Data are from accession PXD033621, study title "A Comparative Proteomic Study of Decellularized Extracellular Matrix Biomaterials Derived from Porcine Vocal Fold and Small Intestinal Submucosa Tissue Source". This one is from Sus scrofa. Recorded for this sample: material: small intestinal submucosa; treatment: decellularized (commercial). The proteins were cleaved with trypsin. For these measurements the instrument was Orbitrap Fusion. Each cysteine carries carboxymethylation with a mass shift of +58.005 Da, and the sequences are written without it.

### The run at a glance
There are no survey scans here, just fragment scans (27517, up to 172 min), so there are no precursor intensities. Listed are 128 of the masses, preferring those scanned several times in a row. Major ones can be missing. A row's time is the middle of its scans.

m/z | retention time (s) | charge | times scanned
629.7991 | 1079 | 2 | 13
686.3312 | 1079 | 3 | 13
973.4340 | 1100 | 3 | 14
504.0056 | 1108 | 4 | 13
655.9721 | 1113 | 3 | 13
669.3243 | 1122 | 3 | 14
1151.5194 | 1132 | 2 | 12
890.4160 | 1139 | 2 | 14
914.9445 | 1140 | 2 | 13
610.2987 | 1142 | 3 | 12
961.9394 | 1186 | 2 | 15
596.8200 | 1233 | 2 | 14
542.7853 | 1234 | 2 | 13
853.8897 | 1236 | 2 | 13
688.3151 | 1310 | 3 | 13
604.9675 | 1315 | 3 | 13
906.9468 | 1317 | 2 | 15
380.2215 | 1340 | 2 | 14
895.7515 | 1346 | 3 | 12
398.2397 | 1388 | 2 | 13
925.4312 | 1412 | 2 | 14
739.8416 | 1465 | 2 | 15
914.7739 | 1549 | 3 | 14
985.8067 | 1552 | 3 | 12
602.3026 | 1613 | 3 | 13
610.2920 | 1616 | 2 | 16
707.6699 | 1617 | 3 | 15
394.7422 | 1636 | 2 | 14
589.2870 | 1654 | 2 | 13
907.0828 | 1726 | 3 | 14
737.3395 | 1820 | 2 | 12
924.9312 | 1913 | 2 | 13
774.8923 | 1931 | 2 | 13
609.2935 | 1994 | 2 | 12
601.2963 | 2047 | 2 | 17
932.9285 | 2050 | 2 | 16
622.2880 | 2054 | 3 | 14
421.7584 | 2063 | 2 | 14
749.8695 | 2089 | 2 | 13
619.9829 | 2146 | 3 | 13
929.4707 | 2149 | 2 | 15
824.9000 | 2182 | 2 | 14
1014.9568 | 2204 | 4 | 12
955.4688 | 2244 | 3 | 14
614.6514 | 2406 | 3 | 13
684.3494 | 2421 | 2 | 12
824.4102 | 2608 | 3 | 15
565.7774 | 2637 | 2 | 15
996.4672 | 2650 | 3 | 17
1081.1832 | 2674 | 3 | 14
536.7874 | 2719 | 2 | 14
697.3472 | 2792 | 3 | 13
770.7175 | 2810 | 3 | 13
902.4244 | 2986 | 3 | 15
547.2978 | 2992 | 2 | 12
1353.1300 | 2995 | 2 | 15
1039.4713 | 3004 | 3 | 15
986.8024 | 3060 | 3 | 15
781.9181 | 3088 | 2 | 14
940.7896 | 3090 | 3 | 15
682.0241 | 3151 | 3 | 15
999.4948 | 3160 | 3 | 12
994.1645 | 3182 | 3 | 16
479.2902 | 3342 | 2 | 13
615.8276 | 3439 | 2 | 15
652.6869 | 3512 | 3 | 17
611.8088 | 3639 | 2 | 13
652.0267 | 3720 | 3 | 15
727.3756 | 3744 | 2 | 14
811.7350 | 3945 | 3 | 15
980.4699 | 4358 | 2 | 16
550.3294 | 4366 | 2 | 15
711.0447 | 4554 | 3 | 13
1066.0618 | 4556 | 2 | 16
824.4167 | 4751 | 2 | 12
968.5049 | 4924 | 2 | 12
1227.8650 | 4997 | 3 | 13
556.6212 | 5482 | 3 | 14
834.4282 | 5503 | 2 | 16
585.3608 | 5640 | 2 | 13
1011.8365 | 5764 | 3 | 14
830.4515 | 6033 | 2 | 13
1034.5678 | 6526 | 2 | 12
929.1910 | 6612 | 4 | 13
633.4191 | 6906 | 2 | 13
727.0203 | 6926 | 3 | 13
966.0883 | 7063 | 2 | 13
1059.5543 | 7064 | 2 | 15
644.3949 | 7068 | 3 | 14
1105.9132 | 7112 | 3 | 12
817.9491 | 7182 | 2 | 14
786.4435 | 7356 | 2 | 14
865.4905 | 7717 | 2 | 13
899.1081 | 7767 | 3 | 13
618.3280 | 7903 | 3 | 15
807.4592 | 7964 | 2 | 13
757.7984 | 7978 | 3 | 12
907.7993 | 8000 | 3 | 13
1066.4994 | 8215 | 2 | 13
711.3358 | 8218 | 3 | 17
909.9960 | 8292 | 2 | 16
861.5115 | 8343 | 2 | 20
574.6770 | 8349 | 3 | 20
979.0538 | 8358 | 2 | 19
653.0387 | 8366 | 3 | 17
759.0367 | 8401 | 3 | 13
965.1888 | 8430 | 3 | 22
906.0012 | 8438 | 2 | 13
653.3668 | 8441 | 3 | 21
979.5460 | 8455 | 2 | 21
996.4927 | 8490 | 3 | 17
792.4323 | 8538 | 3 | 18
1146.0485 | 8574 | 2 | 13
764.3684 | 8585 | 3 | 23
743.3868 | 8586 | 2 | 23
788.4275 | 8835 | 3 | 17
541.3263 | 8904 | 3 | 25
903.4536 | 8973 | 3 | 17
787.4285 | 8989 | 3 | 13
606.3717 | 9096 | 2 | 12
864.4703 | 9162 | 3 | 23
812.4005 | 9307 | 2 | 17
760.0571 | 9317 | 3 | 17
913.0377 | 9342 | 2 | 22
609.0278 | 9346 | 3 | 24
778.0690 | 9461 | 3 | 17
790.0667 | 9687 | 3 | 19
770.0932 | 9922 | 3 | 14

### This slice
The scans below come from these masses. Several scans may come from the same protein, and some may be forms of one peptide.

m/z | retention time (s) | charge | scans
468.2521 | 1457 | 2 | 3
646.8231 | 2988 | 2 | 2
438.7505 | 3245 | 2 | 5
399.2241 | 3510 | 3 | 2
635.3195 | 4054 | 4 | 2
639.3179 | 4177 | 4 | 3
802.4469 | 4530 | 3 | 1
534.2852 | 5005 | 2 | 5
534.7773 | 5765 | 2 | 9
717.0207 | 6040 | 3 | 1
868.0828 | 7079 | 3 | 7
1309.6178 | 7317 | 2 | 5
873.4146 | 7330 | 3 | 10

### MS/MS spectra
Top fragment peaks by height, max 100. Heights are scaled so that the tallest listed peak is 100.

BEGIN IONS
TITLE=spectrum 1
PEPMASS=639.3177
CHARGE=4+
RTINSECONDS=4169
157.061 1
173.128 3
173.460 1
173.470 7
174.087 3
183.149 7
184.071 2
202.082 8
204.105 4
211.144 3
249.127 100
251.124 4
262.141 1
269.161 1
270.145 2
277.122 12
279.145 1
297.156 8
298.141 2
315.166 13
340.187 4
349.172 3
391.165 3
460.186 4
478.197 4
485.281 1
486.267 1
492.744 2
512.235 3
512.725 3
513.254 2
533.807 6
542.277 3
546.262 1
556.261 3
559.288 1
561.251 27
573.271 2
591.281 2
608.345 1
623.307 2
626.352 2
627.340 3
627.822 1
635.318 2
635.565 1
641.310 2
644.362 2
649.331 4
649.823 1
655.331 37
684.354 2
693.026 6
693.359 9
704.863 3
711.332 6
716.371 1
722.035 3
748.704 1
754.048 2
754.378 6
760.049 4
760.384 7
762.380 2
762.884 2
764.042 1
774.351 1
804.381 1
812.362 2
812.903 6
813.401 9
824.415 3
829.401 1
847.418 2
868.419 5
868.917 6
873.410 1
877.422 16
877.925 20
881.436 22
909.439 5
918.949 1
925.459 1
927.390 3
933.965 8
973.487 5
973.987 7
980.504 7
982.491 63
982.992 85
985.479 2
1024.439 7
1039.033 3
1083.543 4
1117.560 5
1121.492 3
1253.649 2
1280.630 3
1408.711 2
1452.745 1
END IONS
Best hit: M[+31.9898]INSLPIETDKYHVGLAQYSDK
Confidence: 90%
Source protein: Collagen alpha-5(VI) chain (COL6A5, A0A8D1H7U8)
Marked peaks: 174.087 is internal NS-CO, 183.149 is internal LP-CO, 184.071 is internal NS-H2O, 202.082 is internal NS, 211.144 is internal LP, 249.127 is a2, 262.141 is y2, 277.122 is b2, 297.156 is internal INS-H2O, 315.166 is internal INS, 340.187 is internal PIE, 349.172 is y3, 391.165 is b3, 460.186 is b4-H2O, 478.197 is b4, 512.235 is y4, 556.261 is internal PIETD, 559.288 is y10++, 573.271 is b5-H2O, 591.281 is b5, 655.331 is y17+++, 684.354 is internal PIETDK, 693.026 is y18+++, 693.359 is y18+++ isotope, 704.863 is y12++, 711.332 is y6, 722.035 is y19+++, 760.049 is y20+++, 760.384 is y20+++ isotope, 762.380 is y13++, 762.884 is y13++ isotope, 804.381 is y14-NH3++, 812.903 is y14++, 813.401 is y14++ isotope, 824.415 is y7, 868.419 is y15-H2O++, 868.917 is y15-NH3++, 877.422 is y15++, 877.925 is y15++ isotope, 881.436 is y8, 925.459 is y16-NH3++, 933.965 is y16++, 973.487 is y17-H2O++, 973.987 is y17-NH3++, 980.504 is y9, 982.491 is y17++, 982.992 is y17++ isotope, 1039.033 is y18++, 1117.560 is y10, 1280.630 is y11, 1408.711 is y12

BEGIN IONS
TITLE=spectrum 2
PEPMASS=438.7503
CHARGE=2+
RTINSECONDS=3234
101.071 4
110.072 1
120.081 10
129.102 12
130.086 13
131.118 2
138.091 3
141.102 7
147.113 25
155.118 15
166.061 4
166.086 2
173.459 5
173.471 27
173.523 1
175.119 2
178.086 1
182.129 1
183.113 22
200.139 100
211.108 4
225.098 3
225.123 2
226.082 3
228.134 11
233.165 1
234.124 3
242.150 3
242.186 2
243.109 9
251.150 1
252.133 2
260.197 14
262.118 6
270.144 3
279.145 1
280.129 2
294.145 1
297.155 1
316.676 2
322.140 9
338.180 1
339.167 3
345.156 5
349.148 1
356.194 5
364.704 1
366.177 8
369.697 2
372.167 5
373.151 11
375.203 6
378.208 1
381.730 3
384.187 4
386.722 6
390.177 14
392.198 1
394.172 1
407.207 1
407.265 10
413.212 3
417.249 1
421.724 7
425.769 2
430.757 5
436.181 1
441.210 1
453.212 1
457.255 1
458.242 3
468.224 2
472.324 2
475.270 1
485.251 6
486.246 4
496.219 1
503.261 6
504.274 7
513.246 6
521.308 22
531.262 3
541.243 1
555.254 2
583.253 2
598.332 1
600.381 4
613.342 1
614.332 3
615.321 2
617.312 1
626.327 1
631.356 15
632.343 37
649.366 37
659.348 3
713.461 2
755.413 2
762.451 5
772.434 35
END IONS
Best hit: NLQNFLK
Confidence: 99%
Source protein: Collagen alpha-5(VI) chain (COL6A5, A0A8D1H7U8)
Marked peaks: 101.071 is Q immonium, 120.081 is F immonium, 129.102 is y1-H2O, 130.086 is y1-NH3, 147.113 is y1, 200.139 is a2, 211.108 is b2-NH3, 228.134 is b2, 234.124 is internal NF-CO, 242.150 is internal LQ, 242.186 is y2-H2O, 243.109 is internal QN, 260.197 is y2, 262.118 is internal NF, 316.676 is y5-NH3++, 338.180 is b3-H2O, 339.167 is b3-NH3, 356.194 is b3, 375.203 is internal NFL, 381.730 is y6++, 390.177 is internal QNF, 407.265 is y3, 453.212 is b4-NH3, 503.261 is internal LQNF, 521.308 is y4, 632.343 is y5-NH3, 649.366 is y5, 762.451 is y6

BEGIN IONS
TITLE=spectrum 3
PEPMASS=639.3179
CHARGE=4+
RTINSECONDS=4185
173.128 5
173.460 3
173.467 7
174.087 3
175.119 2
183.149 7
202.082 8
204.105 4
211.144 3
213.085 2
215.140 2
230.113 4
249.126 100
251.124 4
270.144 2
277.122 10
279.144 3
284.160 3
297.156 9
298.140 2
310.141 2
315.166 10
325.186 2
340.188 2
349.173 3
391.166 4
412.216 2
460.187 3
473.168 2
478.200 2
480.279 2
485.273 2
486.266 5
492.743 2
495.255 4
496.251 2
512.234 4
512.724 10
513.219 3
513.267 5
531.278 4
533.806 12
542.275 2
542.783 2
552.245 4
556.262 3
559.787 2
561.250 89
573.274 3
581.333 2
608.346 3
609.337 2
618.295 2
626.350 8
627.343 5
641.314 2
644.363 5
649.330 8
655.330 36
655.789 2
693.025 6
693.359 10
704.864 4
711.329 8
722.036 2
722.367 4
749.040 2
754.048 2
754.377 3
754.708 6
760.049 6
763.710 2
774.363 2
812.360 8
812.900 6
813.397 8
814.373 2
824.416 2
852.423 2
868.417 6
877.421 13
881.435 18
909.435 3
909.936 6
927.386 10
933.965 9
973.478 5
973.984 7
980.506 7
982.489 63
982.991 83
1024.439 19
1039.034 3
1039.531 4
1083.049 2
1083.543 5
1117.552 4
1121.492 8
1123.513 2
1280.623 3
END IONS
Best hit: unidentified

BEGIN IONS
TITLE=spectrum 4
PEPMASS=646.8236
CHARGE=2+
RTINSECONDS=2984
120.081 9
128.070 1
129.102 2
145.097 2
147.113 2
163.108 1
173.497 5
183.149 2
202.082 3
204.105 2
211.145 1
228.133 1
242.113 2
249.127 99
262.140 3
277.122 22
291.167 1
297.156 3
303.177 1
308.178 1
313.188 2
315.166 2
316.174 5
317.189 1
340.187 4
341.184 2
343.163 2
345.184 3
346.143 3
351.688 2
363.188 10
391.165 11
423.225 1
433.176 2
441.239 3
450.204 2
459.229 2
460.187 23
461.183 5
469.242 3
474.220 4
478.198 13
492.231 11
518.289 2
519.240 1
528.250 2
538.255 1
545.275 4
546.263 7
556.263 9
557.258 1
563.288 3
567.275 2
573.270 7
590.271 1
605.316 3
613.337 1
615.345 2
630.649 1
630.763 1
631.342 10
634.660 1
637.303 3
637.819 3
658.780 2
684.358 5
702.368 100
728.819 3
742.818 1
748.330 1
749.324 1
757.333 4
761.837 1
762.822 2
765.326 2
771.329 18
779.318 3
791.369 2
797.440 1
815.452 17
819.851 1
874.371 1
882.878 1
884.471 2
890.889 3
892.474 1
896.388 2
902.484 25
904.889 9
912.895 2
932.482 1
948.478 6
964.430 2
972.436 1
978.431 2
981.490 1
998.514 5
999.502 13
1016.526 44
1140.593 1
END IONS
Relative to scan 1, the neutral mass is about 1261.61 Da lighter. Shared peaks include that scan's b2, b3, b4 and y2. Moved by the same mass, divided by the ion's charge: that scan's y17++ to 351.688 (y6++ here).
Best hit: M[+31.9898]INSLPIETDK
Confidence: 85%
Source protein: Collagen alpha-5(VI) chain (COL6A5, A0A8D1H7U8)
Marked peaks: 129.102 is y1-H2O, 147.113 is y1, 183.149 is internal LP-CO, 202.082 is internal NS, 211.145 is internal LP, 228.133 is internal IN, 249.127 is a2, 262.140 is y2, 277.122 is b2, 297.156 is internal INS-H2O, 315.166 is internal INS, 340.187 is internal PIE, 351.688 is y6++, 363.188 is y3, 391.165 is b3, 450.204 is a4, 460.187 is b4-H2O, 474.220 is y4-H2O, 478.198 is b4, 492.231 is y4, 556.263 is internal PIETD, 573.270 is b5-H2O, 605.316 is y5, 637.819 is precursor-H2O++, 684.358 is y6-H2O, 702.368 is y6, 797.440 is y7-H2O, 815.452 is y7, 884.471 is y8-H2O, 902.484 is y8, 998.514 is y9-H2O, 999.502 is y9-NH3, 1016.526 is y9

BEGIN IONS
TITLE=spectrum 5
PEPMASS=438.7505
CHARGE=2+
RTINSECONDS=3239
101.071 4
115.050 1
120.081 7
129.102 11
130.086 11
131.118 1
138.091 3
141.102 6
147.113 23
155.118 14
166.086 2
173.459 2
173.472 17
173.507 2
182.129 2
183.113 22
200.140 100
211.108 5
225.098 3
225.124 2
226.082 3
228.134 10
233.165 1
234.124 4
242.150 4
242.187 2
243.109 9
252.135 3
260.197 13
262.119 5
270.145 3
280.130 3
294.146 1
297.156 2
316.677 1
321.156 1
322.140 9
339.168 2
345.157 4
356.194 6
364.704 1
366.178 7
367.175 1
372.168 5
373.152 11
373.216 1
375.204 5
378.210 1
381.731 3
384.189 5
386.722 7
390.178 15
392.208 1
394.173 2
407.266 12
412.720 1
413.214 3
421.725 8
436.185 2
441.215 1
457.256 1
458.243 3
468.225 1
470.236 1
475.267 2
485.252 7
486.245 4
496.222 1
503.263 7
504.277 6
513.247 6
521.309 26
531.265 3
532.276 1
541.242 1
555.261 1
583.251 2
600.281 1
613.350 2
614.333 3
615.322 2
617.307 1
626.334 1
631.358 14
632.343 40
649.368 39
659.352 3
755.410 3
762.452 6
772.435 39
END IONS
The same precursor as scan 2 and at about the same time. Recurring here: that scan's b3, y1, y2, y3, y4, y5, y6 and y6++.
Best hit: NLQNFLK
Confidence: 99%
Source protein: Collagen alpha-5(VI) chain (COL6A5, A0A8D1H7U8)
Marked peaks: 101.071 is Q immonium, 120.081 is F immonium, 129.102 is y1-H2O, 130.086 is y1-NH3, 147.113 is y1, 200.140 is a2, 211.108 is b2-NH3, 228.134 is b2, 234.124 is internal NF-CO, 242.150 is internal LQ, 242.187 is y2-H2O, 243.109 is internal QN, 260.197 is y2, 262.119 is internal NF, 316.677 is y5-NH3++, 339.168 is b3-NH3, 356.194 is b3, 373.216 is y6-NH3++, 375.204 is internal NFL, 381.731 is y6++, 390.178 is internal QNF, 407.266 is y3, 470.236 is b4, 503.263 is internal LQNF, 521.309 is y4, 600.281 is b5-NH3, 617.307 is b5, 632.343 is y5-NH3, 649.368 is y5, 762.452 is y6

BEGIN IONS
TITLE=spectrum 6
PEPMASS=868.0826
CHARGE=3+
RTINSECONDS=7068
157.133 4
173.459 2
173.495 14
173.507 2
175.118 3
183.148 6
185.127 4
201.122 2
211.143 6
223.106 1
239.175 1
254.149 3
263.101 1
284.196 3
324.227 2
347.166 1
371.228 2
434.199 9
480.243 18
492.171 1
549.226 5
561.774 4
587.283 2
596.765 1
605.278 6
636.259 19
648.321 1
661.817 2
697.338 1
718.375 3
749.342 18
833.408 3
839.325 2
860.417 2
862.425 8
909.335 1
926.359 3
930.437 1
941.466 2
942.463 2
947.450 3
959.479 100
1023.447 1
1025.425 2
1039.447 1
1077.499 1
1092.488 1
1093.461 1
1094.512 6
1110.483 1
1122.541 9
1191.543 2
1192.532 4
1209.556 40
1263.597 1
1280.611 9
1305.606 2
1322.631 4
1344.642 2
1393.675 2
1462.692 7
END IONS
Best hit: ALVSSM[+15.9949]LDNFDIASYPLISDSGDR
Confidence: 99%
Source protein: a variant or close relative of Collagen alpha-5(VI) chain (COL6A5, A0A8D1H7U8)
Marked peaks: 157.133 is a2, 175.118 is y1, 183.148 is internal PL-CO, 185.127 is b2, 201.122 is internal IS, 211.143 is internal PL, 263.101 is internal FD, 284.196 is b3, 324.227 is internal PLI, 347.166 is y3, 371.228 is b4, 434.199 is y4, 480.243 is y9++, 492.171 is internal DNFD, 549.226 is y5, 561.774 is y10++, 587.283 is b6-H2O, 636.259 is y6, 718.375 is b7, 749.342 is y7, 833.408 is b8, 862.425 is y8, 941.466 is y9-H2O, 942.463 is y9-H2O isotope, 947.450 is b9, 959.479 is y9, 1077.499 is b10-NH3, 1094.512 is b10, 1122.541 is y10, 1191.543 is b11-H2O, 1209.556 is b11, 1263.597 is y12-NH3, 1280.611 is y12, 1305.606 is b12-NH3, 1322.631 is b12, 1393.675 is b13, 1462.692 is b14-H2O

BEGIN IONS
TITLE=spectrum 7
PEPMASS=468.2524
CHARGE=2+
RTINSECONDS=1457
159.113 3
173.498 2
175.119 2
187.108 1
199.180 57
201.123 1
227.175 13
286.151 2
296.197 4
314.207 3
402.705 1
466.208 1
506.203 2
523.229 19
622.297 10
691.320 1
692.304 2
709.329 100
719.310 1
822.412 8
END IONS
Best hit: IISVGM[+31.9898]QR
Confidence: 90%
Source protein: Collagen alpha-5(VI) chain (COL6A5, A0A8D1H7U8)
Marked peaks: 159.113 is internal SV-CO, 175.119 is y1, 187.108 is internal SV, 199.180 is a2, 201.123 is internal IS, 227.175 is b2, 286.151 is y2-NH3, 296.197 is b3-H2O, 314.207 is b3, 402.705 is y7-H2O++, 466.208 is y3, 506.203 is y4-NH3, 523.229 is y4, 622.297 is y5, 691.320 is y6-H2O, 692.304 is y6-NH3, 709.329 is y6, 822.412 is y7

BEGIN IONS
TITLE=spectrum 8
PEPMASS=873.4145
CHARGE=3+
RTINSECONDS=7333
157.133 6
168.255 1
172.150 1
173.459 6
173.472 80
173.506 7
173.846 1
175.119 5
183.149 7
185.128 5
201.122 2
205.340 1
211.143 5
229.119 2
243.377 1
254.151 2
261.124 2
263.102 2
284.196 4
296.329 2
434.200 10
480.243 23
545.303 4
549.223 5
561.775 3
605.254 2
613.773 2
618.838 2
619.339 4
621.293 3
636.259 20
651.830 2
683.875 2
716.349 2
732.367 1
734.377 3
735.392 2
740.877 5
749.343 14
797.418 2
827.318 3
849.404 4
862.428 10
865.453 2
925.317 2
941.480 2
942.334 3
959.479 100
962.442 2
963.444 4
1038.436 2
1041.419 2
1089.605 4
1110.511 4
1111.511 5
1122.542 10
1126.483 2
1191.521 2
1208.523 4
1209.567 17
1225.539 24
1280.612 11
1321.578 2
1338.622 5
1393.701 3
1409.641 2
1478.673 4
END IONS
Against scan 6, this peptide measures about 16.00 Da heavier. Recurring here: that scan's y6, y7, y8, y9, y9++, y10, y10++ and y12. Moved by the same mass: scan 6's b7 to 734.377, b8 to 849.404, b9 to 963.444, b10 to 1110.511, b11 to 1225.539.
Best hit: ALVSSM[+31.9898]LDNFDIASYPLISDSGDR
Confidence: 85%
Source protein: a variant or close relative of Collagen alpha-5(VI) chain (COL6A5, A0A8D1H7U8)
Marked peaks: 157.133 is a2, 175.119 is y1, 183.149 is internal PL-CO, 185.128 is b2, 201.122 is internal IS, 211.143 is internal PL, 229.119 is internal LD, 261.124 is internal YP, 263.102 is internal FD, 284.196 is b3, 434.200 is y4, 480.243 is y9++, 549.223 is y5, 561.775 is y10++, 621.293 is b6, 636.259 is y6, 734.377 is b7, 749.343 is y7, 849.404 is b8, 862.428 is y8, 959.479 is y9, 963.444 is b9, 1110.511 is b10, 1111.511 is b10 isotope, 1122.542 is y10, 1208.523 is b11-NH3, 1209.567 is y11, 1225.539 is b11, 1280.612 is y12, 1338.622 is b12, 1393.701 is y13, 1478.673 is b14-H2O

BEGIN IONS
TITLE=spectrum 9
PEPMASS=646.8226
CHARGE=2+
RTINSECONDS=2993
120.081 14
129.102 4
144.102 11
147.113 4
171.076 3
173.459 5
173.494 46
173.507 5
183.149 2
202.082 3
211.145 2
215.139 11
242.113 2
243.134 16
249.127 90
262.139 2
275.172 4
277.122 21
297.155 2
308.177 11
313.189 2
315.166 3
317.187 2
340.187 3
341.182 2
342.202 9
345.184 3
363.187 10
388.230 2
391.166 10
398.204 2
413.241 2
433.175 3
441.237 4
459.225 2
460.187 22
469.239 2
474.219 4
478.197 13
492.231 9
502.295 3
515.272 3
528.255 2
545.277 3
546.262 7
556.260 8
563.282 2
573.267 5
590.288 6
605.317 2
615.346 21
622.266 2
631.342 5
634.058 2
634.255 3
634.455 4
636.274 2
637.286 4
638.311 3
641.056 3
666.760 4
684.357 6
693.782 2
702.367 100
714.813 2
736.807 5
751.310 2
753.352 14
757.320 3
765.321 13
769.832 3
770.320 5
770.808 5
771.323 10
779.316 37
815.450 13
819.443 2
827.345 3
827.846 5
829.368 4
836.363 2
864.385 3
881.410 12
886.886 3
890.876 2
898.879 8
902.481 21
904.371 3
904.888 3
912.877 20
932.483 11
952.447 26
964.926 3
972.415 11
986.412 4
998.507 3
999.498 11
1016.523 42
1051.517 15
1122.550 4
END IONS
Same precursor as scan 4 and at about the same time. Recurring here: scan 4's y2, y3, y4, y5, y6, y7, y8 and y9.
Best hit: M[+31.9898]INSLPIETDK
Confidence: 85%
Source protein: Collagen alpha-5(VI) chain (COL6A5, A0A8D1H7U8)
Marked peaks: 129.102 is y1-H2O, 147.113 is y1, 183.149 is internal LP-CO, 202.082 is internal NS, 211.145 is internal LP, 215.139 is internal IE-CO, 243.134 is internal IE, 249.127 is a2, 262.139 is y2, 277.122 is b2, 297.155 is internal INS-H2O, 315.166 is internal INS, 340.187 is internal PIE, 363.187 is y3, 391.166 is b3, 441.237 is internal PIET, 460.187 is b4-H2O, 474.219 is y4-H2O, 478.197 is b4, 492.231 is y4, 556.260 is internal PIETD, 573.267 is b5-H2O, 605.317 is y5, 638.311 is precursor-NH3++, 684.357 is y6-H2O, 702.367 is y6, 815.450 is y7, 902.481 is y8, 998.507 is y9-H2O, 999.498 is y9-NH3, 1016.523 is y9

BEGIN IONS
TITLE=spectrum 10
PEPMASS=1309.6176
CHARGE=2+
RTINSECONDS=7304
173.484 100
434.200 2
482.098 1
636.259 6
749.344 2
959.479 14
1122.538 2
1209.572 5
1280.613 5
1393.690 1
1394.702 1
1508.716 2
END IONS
Best hit: ALVSSM[+31.9898]LDNFDIASYPLISDSGDR
Confidence: 35%
Source protein: a variant or close relative of Collagen alpha-5(VI) chain (COL6A5, A0A8D1H7U8), if the peptide is right
Marked peaks: 434.200 is y4, 636.259 is y6, 749.344 is y7, 959.479 is y9, 1122.538 is y10, 1209.572 is y11, 1280.613 is y12, 1393.690 is y13, 1394.702 is y13 isotope, 1508.716 is y14

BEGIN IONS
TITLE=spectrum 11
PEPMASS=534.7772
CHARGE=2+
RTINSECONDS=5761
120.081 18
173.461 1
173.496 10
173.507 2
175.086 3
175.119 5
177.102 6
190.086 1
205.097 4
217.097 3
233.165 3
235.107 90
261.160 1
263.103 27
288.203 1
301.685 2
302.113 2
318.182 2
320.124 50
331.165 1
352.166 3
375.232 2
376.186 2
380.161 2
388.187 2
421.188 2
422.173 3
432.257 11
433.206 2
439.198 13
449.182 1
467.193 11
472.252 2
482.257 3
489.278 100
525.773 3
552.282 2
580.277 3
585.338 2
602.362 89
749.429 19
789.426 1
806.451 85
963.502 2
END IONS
Best hit: N[+0.9840]FGFLGGSLR
Confidence: 99%
Source protein: Collagen alpha-5(VI) chain (COL6A5, A0A8D1H7U8)
Marked peaks: 120.081 is F immonium, 175.119 is y1, 177.102 is internal FG-CO, 205.097 is internal FG, 233.165 is internal FL-CO, 235.107 is a2, 261.160 is internal FL, 263.103 is b2, 288.203 is y2, 301.685 is y6++, 302.113 is b3-H2O, 318.182 is internal GFL, 320.124 is b3, 352.166 is internal FGF, 375.232 is y3, 432.257 is y4, 439.198 is a4, 449.182 is b4-H2O, 467.193 is b4, 472.252 is y5-NH3, 489.278 is y5, 525.773 is precursor-H2O++, 552.282 is a5, 580.277 is b5, 585.338 is y6-NH3, 602.362 is y6, 749.429 is y7, 789.426 is y8-NH3, 806.451 is y8

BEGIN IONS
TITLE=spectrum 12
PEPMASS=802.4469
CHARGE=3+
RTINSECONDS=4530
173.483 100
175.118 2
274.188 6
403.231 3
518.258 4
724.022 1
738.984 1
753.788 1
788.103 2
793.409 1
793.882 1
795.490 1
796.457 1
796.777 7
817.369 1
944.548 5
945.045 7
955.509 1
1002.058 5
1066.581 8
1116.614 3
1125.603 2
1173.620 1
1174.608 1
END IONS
Best hit: RALGVPQIAVLVTNRPSDDEVR
Confidence: 60%
Source protein: Collagen alpha-5(VI) chain (COL6A5, A0A8D1H7U8), if the peptide is right
Marked peaks: 175.118 is y1, 274.188 is y2, 403.231 is y3, 518.258 is y4, 796.777 is precursor-NH3+++, 817.369 is y7, 944.548 is b18++, 945.045 is b18++ isotope, 1002.058 is b19++, 1066.581 is b20++, 1116.614 is y21-NH3++

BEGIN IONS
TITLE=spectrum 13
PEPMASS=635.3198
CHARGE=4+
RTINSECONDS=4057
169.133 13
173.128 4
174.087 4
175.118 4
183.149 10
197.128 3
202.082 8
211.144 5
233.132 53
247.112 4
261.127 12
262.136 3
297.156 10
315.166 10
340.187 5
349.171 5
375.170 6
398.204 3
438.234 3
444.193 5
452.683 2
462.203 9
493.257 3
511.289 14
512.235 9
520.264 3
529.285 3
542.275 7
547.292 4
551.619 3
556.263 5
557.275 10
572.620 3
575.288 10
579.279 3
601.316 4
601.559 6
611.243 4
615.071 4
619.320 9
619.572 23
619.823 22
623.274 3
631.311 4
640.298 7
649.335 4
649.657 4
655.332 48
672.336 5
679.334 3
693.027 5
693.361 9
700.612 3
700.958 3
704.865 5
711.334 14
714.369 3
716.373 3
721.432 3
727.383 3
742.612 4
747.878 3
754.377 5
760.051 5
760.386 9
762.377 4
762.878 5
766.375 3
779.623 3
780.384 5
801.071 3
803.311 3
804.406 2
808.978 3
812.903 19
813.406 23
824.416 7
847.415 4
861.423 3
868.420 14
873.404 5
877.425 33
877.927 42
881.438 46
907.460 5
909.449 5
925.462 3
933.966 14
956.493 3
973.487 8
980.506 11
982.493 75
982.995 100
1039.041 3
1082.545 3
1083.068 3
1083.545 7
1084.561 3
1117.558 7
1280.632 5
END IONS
Against scan 1, the neutral mass is about 15.99 Da lighter. Shared peaks include that scan's y14++, y15++, y16++, y17++, y17+++, y18++, y18+++ and y20+++. Shifted by that mass: that scan's b2 to 261.127, b3 to 375.170, b4 to 462.203, b5 to 575.288.
Best hit: M[+15.9949]INSLPIETDKYHVGLAQYSDK
Confidence: 99%
Source protein: Collagen alpha-5(VI) chain (COL6A5, A0A8D1H7U8)
Marked peaks: 174.087 is internal NS-CO, 183.149 is internal LP-CO, 197.128 is b2-CH4SO, 202.082 is internal NS, 211.144 is internal LP, 233.132 is a2, 261.127 is b2, 297.156 is internal INS-H2O, 315.166 is internal INS, 340.187 is internal PIE, 349.171 is y3, 375.170 is b3, 398.204 is b4-CH4SO, 444.193 is b4-H2O, 462.203 is b4, 511.289 is b5-CH4SO, 512.235 is y4, 520.264 is b13+++, 542.275 is y14+++, 547.292 is a5, 556.263 is internal PIETD, 557.275 is b5-H2O, 575.288 is b5, 619.320 is precursor-CH4SO++++, 619.572 is precursor-CH4SO++++ isotope, 619.823 is precursor-CH4SO++++ 2nd isotope, 623.274 is y5-NH3, 640.298 is y5, 655.332 is y17+++, 672.336 is b6, 693.027 is y18+++, 693.361 is y18+++ isotope, 704.865 is y12++, 711.334 is y6, 760.051 is y20+++, 760.386 is y20+++ isotope, 762.377 is y13++, 762.878 is y13++ isotope, 812.903 is y14++, 813.406 is y14++ isotope, 824.416 is y7, 868.420 is y15-H2O++, 877.425 is y15++, 877.927 is y15++ isotope, 881.438 is y8, 925.462 is y16-NH3++, 933.966 is y16++, 973.487 is y17-H2O++, 980.506 is y9, 982.493 is y17++, 982.995 is y17++ isotope, 1039.041 is y18++, 1082.545 is y19++, 1117.558 is y10, 1280.632 is y11

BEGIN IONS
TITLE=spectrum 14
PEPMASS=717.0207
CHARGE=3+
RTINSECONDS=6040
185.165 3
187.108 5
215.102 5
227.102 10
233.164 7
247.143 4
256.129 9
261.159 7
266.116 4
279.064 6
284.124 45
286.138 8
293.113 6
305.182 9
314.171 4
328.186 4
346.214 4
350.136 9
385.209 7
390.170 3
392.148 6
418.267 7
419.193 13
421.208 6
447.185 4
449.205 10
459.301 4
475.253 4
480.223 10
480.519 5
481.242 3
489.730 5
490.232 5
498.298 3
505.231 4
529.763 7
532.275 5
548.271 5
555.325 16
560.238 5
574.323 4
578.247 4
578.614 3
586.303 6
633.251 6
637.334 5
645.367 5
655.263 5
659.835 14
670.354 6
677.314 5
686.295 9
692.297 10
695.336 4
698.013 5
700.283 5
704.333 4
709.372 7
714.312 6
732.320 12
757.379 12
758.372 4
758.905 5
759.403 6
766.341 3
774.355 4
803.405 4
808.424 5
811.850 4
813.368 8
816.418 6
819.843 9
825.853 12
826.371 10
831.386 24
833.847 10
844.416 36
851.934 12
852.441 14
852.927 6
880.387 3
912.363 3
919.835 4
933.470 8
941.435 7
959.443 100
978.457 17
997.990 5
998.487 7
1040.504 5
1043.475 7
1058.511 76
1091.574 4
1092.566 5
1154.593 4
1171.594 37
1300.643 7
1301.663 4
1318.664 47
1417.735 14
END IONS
Best hit: GPEYADVVFLVDSSDHLGTK
Confidence: 99%
Source protein: Collagen alpha-5(VI) chain (COL6A5, A0A8D1H7U8)
Marked peaks: 187.108 is internal DV-CO, 215.102 is internal DV, 227.102 is internal PE, 233.164 is internal FL-CO, 247.143 is internal VF, 256.129 is a3, 261.159 is internal FL, 266.116 is b3-H2O, 284.124 is b3, 286.138 is internal ADV, 293.113 is internal EY, 305.182 is y3, 314.171 is internal DVV, 328.186 is internal LVD, 346.214 is internal VVF, 350.136 is internal YAD, 385.209 is internal ADVV, 418.267 is y4, 419.193 is a4, 447.185 is b4, 449.205 is internal YADV, 475.253 is internal FLVD, 480.223 is y9++, 529.763 is y10++, 555.325 is y5, 586.303 is y11++, 633.251 is b6, 659.835 is y12++, 670.354 is y6, 698.013 is y19+++, 709.372 is y13++, 714.312 is b7-H2O, 732.320 is b7, 757.379 is y7, 758.905 is y14++, 759.403 is y14++ isotope, 816.418 is y15++, 831.386 is b8, 844.416 is y8, 851.934 is y16++, 852.441 is y16++ isotope, 933.470 is y17++, 941.435 is y9-H2O, 959.443 is y9, 978.457 is b9, 997.990 is y18++, 998.487 is y18++ isotope, 1040.504 is y10-H2O, 1058.511 is y10, 1171.594 is y11, 1300.643 is y12-H2O, 1318.664 is y12, 1417.735 is y13

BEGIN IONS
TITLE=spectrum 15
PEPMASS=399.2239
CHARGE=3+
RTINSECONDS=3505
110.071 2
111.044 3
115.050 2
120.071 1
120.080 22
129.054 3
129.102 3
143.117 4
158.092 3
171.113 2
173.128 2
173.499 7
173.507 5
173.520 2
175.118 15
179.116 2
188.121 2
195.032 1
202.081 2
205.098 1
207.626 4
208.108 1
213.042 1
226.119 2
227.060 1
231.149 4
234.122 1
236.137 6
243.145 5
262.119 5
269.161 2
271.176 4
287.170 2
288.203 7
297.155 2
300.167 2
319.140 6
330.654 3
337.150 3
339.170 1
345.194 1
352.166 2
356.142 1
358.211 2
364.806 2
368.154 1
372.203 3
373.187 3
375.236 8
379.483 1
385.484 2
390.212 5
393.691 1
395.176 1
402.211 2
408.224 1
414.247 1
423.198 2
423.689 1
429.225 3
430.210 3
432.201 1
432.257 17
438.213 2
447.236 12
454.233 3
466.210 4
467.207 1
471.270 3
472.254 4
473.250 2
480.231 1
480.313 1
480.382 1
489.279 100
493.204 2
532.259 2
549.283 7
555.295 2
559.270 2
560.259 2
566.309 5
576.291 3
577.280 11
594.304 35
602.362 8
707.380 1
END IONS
Relative to scan 11, the neutral mass is about 127.11 Da heavier. Shared peaks include that scan's y1, y2, y3, y4, y5 and y6. Moved by the same mass: that scan's b2 to 390.212 (b3 here), b3 to 447.236 (b4 here), b4 to 594.304 (b5 here).
Best hit: KNFGFLGGSLR
Confidence: 99%
Source protein: Collagen alpha-5(VI) chain (COL6A5, A0A8D1H7U8)
Marked peaks: 115.050 is internal GG, 120.080 is F immonium, 143.117 is internal LG-CO, 158.092 is y1-NH3, 171.113 is internal LG, 175.118 is y1, 179.116 is y3-H2O++, 188.121 is y3++, 202.081 is internal GGS, 205.098 is internal FG, 207.626 is y4-H2O++, 226.119 is b2-NH3, 234.122 is internal NF-CO, 236.137 is y5-H2O++, 243.145 is b2, 262.119 is internal NF, 271.176 is y2-NH3, 288.203 is y2, 319.140 is internal NFG, 345.194 is b6-H2O++, 352.166 is internal FGF, 358.211 is y3-NH3, 372.203 is b3-H2O, 373.187 is b3-NH3, 375.236 is y3, 390.212 is b3, 402.211 is b8-H2O++, 414.247 is y4-H2O, 429.225 is b4-H2O, 430.210 is b4-NH3, 432.257 is y4, 447.236 is b4, 466.210 is internal NFGF, 471.270 is y5-H2O, 472.254 is y5-NH3, 489.279 is y5, 566.309 is a5, 576.291 is b5-H2O, 577.280 is b5-NH3, 594.304 is b5, 602.362 is y6

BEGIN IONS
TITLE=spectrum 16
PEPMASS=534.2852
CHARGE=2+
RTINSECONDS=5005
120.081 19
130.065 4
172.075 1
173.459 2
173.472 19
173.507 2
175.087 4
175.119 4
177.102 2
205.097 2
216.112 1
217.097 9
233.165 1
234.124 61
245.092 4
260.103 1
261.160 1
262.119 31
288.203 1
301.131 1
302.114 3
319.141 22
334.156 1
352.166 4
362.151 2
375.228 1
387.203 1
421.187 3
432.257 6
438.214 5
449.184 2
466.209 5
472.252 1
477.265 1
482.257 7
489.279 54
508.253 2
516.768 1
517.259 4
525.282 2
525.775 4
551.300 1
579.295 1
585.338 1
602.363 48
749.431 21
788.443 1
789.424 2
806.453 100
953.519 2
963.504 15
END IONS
Against scan 11, this peptide measures about 0.98 Da lighter. The peaks in common include scan 11's y1, y2, y4, y5, y6, y7 and y8. Moved by the same mass: that scan's b2 to 262.119, b3 to 319.141, b4 to 466.209, b5 to 579.295.
Best hit: NFGFLGGSLR
Confidence: 99%
Source protein: Collagen alpha-5(VI) chain (COL6A5, A0A8D1H7U8)
Marked peaks: 120.081 is F immonium, 175.119 is y1, 177.102 is internal FG-CO, 205.097 is internal FG, 233.165 is internal FL-CO, 234.124 is a2, 245.092 is b2-NH3, 261.160 is internal FL, 262.119 is b2, 288.203 is y2, 301.131 is b3-H2O, 302.114 is b3-NH3, 319.141 is b3, 352.166 is internal FGF, 432.257 is y4, 438.214 is a4, 449.184 is b4-NH3, 466.209 is b4, 472.252 is y5-NH3, 477.265 is y9++, 489.279 is y5, 525.282 is precursor-H2O++, 525.775 is precursor-NH3++, 551.300 is a5, 579.295 is b5, 585.338 is y6-NH3, 602.363 is y6, 749.431 is y7, 788.443 is y8-H2O, 789.424 is y8-NH3, 806.453 is y8, 953.519 is y9

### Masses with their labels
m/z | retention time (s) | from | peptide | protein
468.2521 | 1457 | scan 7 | IISVGM[+31.9898]QR | COL6A5
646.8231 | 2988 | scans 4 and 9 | M[+31.9898]INSLPIETDK | COL6A5
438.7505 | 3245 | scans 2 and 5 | NLQNFLK | COL6A5
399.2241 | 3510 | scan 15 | KNFGFLGGSLR | COL6A5
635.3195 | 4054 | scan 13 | M[+15.9949]INSLPIETDKYHVGLAQYSDK | COL6A5
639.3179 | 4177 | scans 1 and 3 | M[+31.9898]INSLPIETDKYHVGLAQYSDK | COL6A5
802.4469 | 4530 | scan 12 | RALGVPQIAVLVTNRPSDDEVR (uncertain) | COL6A5, if the peptide is right
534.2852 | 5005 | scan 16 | NFGFLGGSLR | COL6A5
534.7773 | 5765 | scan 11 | N[+0.9840]FGFLGGSLR | COL6A5
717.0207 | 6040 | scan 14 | GPEYADVVFLVDSSDHLGTK | COL6A5
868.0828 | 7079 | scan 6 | ALVSSM[+15.9949]LDNFDIASYPLISDSGDR | a variant or close relative of COL6A5
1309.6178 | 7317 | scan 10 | ALVSSM[+31.9898]LDNFDIASYPLISDSGDR (only a guess) | a variant or close relative of COL6A5, if the peptide is right
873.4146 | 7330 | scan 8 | ALVSSM[+31.9898]LDNFDIASYPLISDSGDR | a variant or close relative of COL6A5

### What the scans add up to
- Scans 1, 2, 4, 5, 6, 7, 8, 9, 11, 13, 14, 15 and 16: 8 peptides of Collagen alpha-5(VI) chain (COL6A5, A0A8D1H7U8) or of its close relatives. Scans 10 and 12 may belong here too.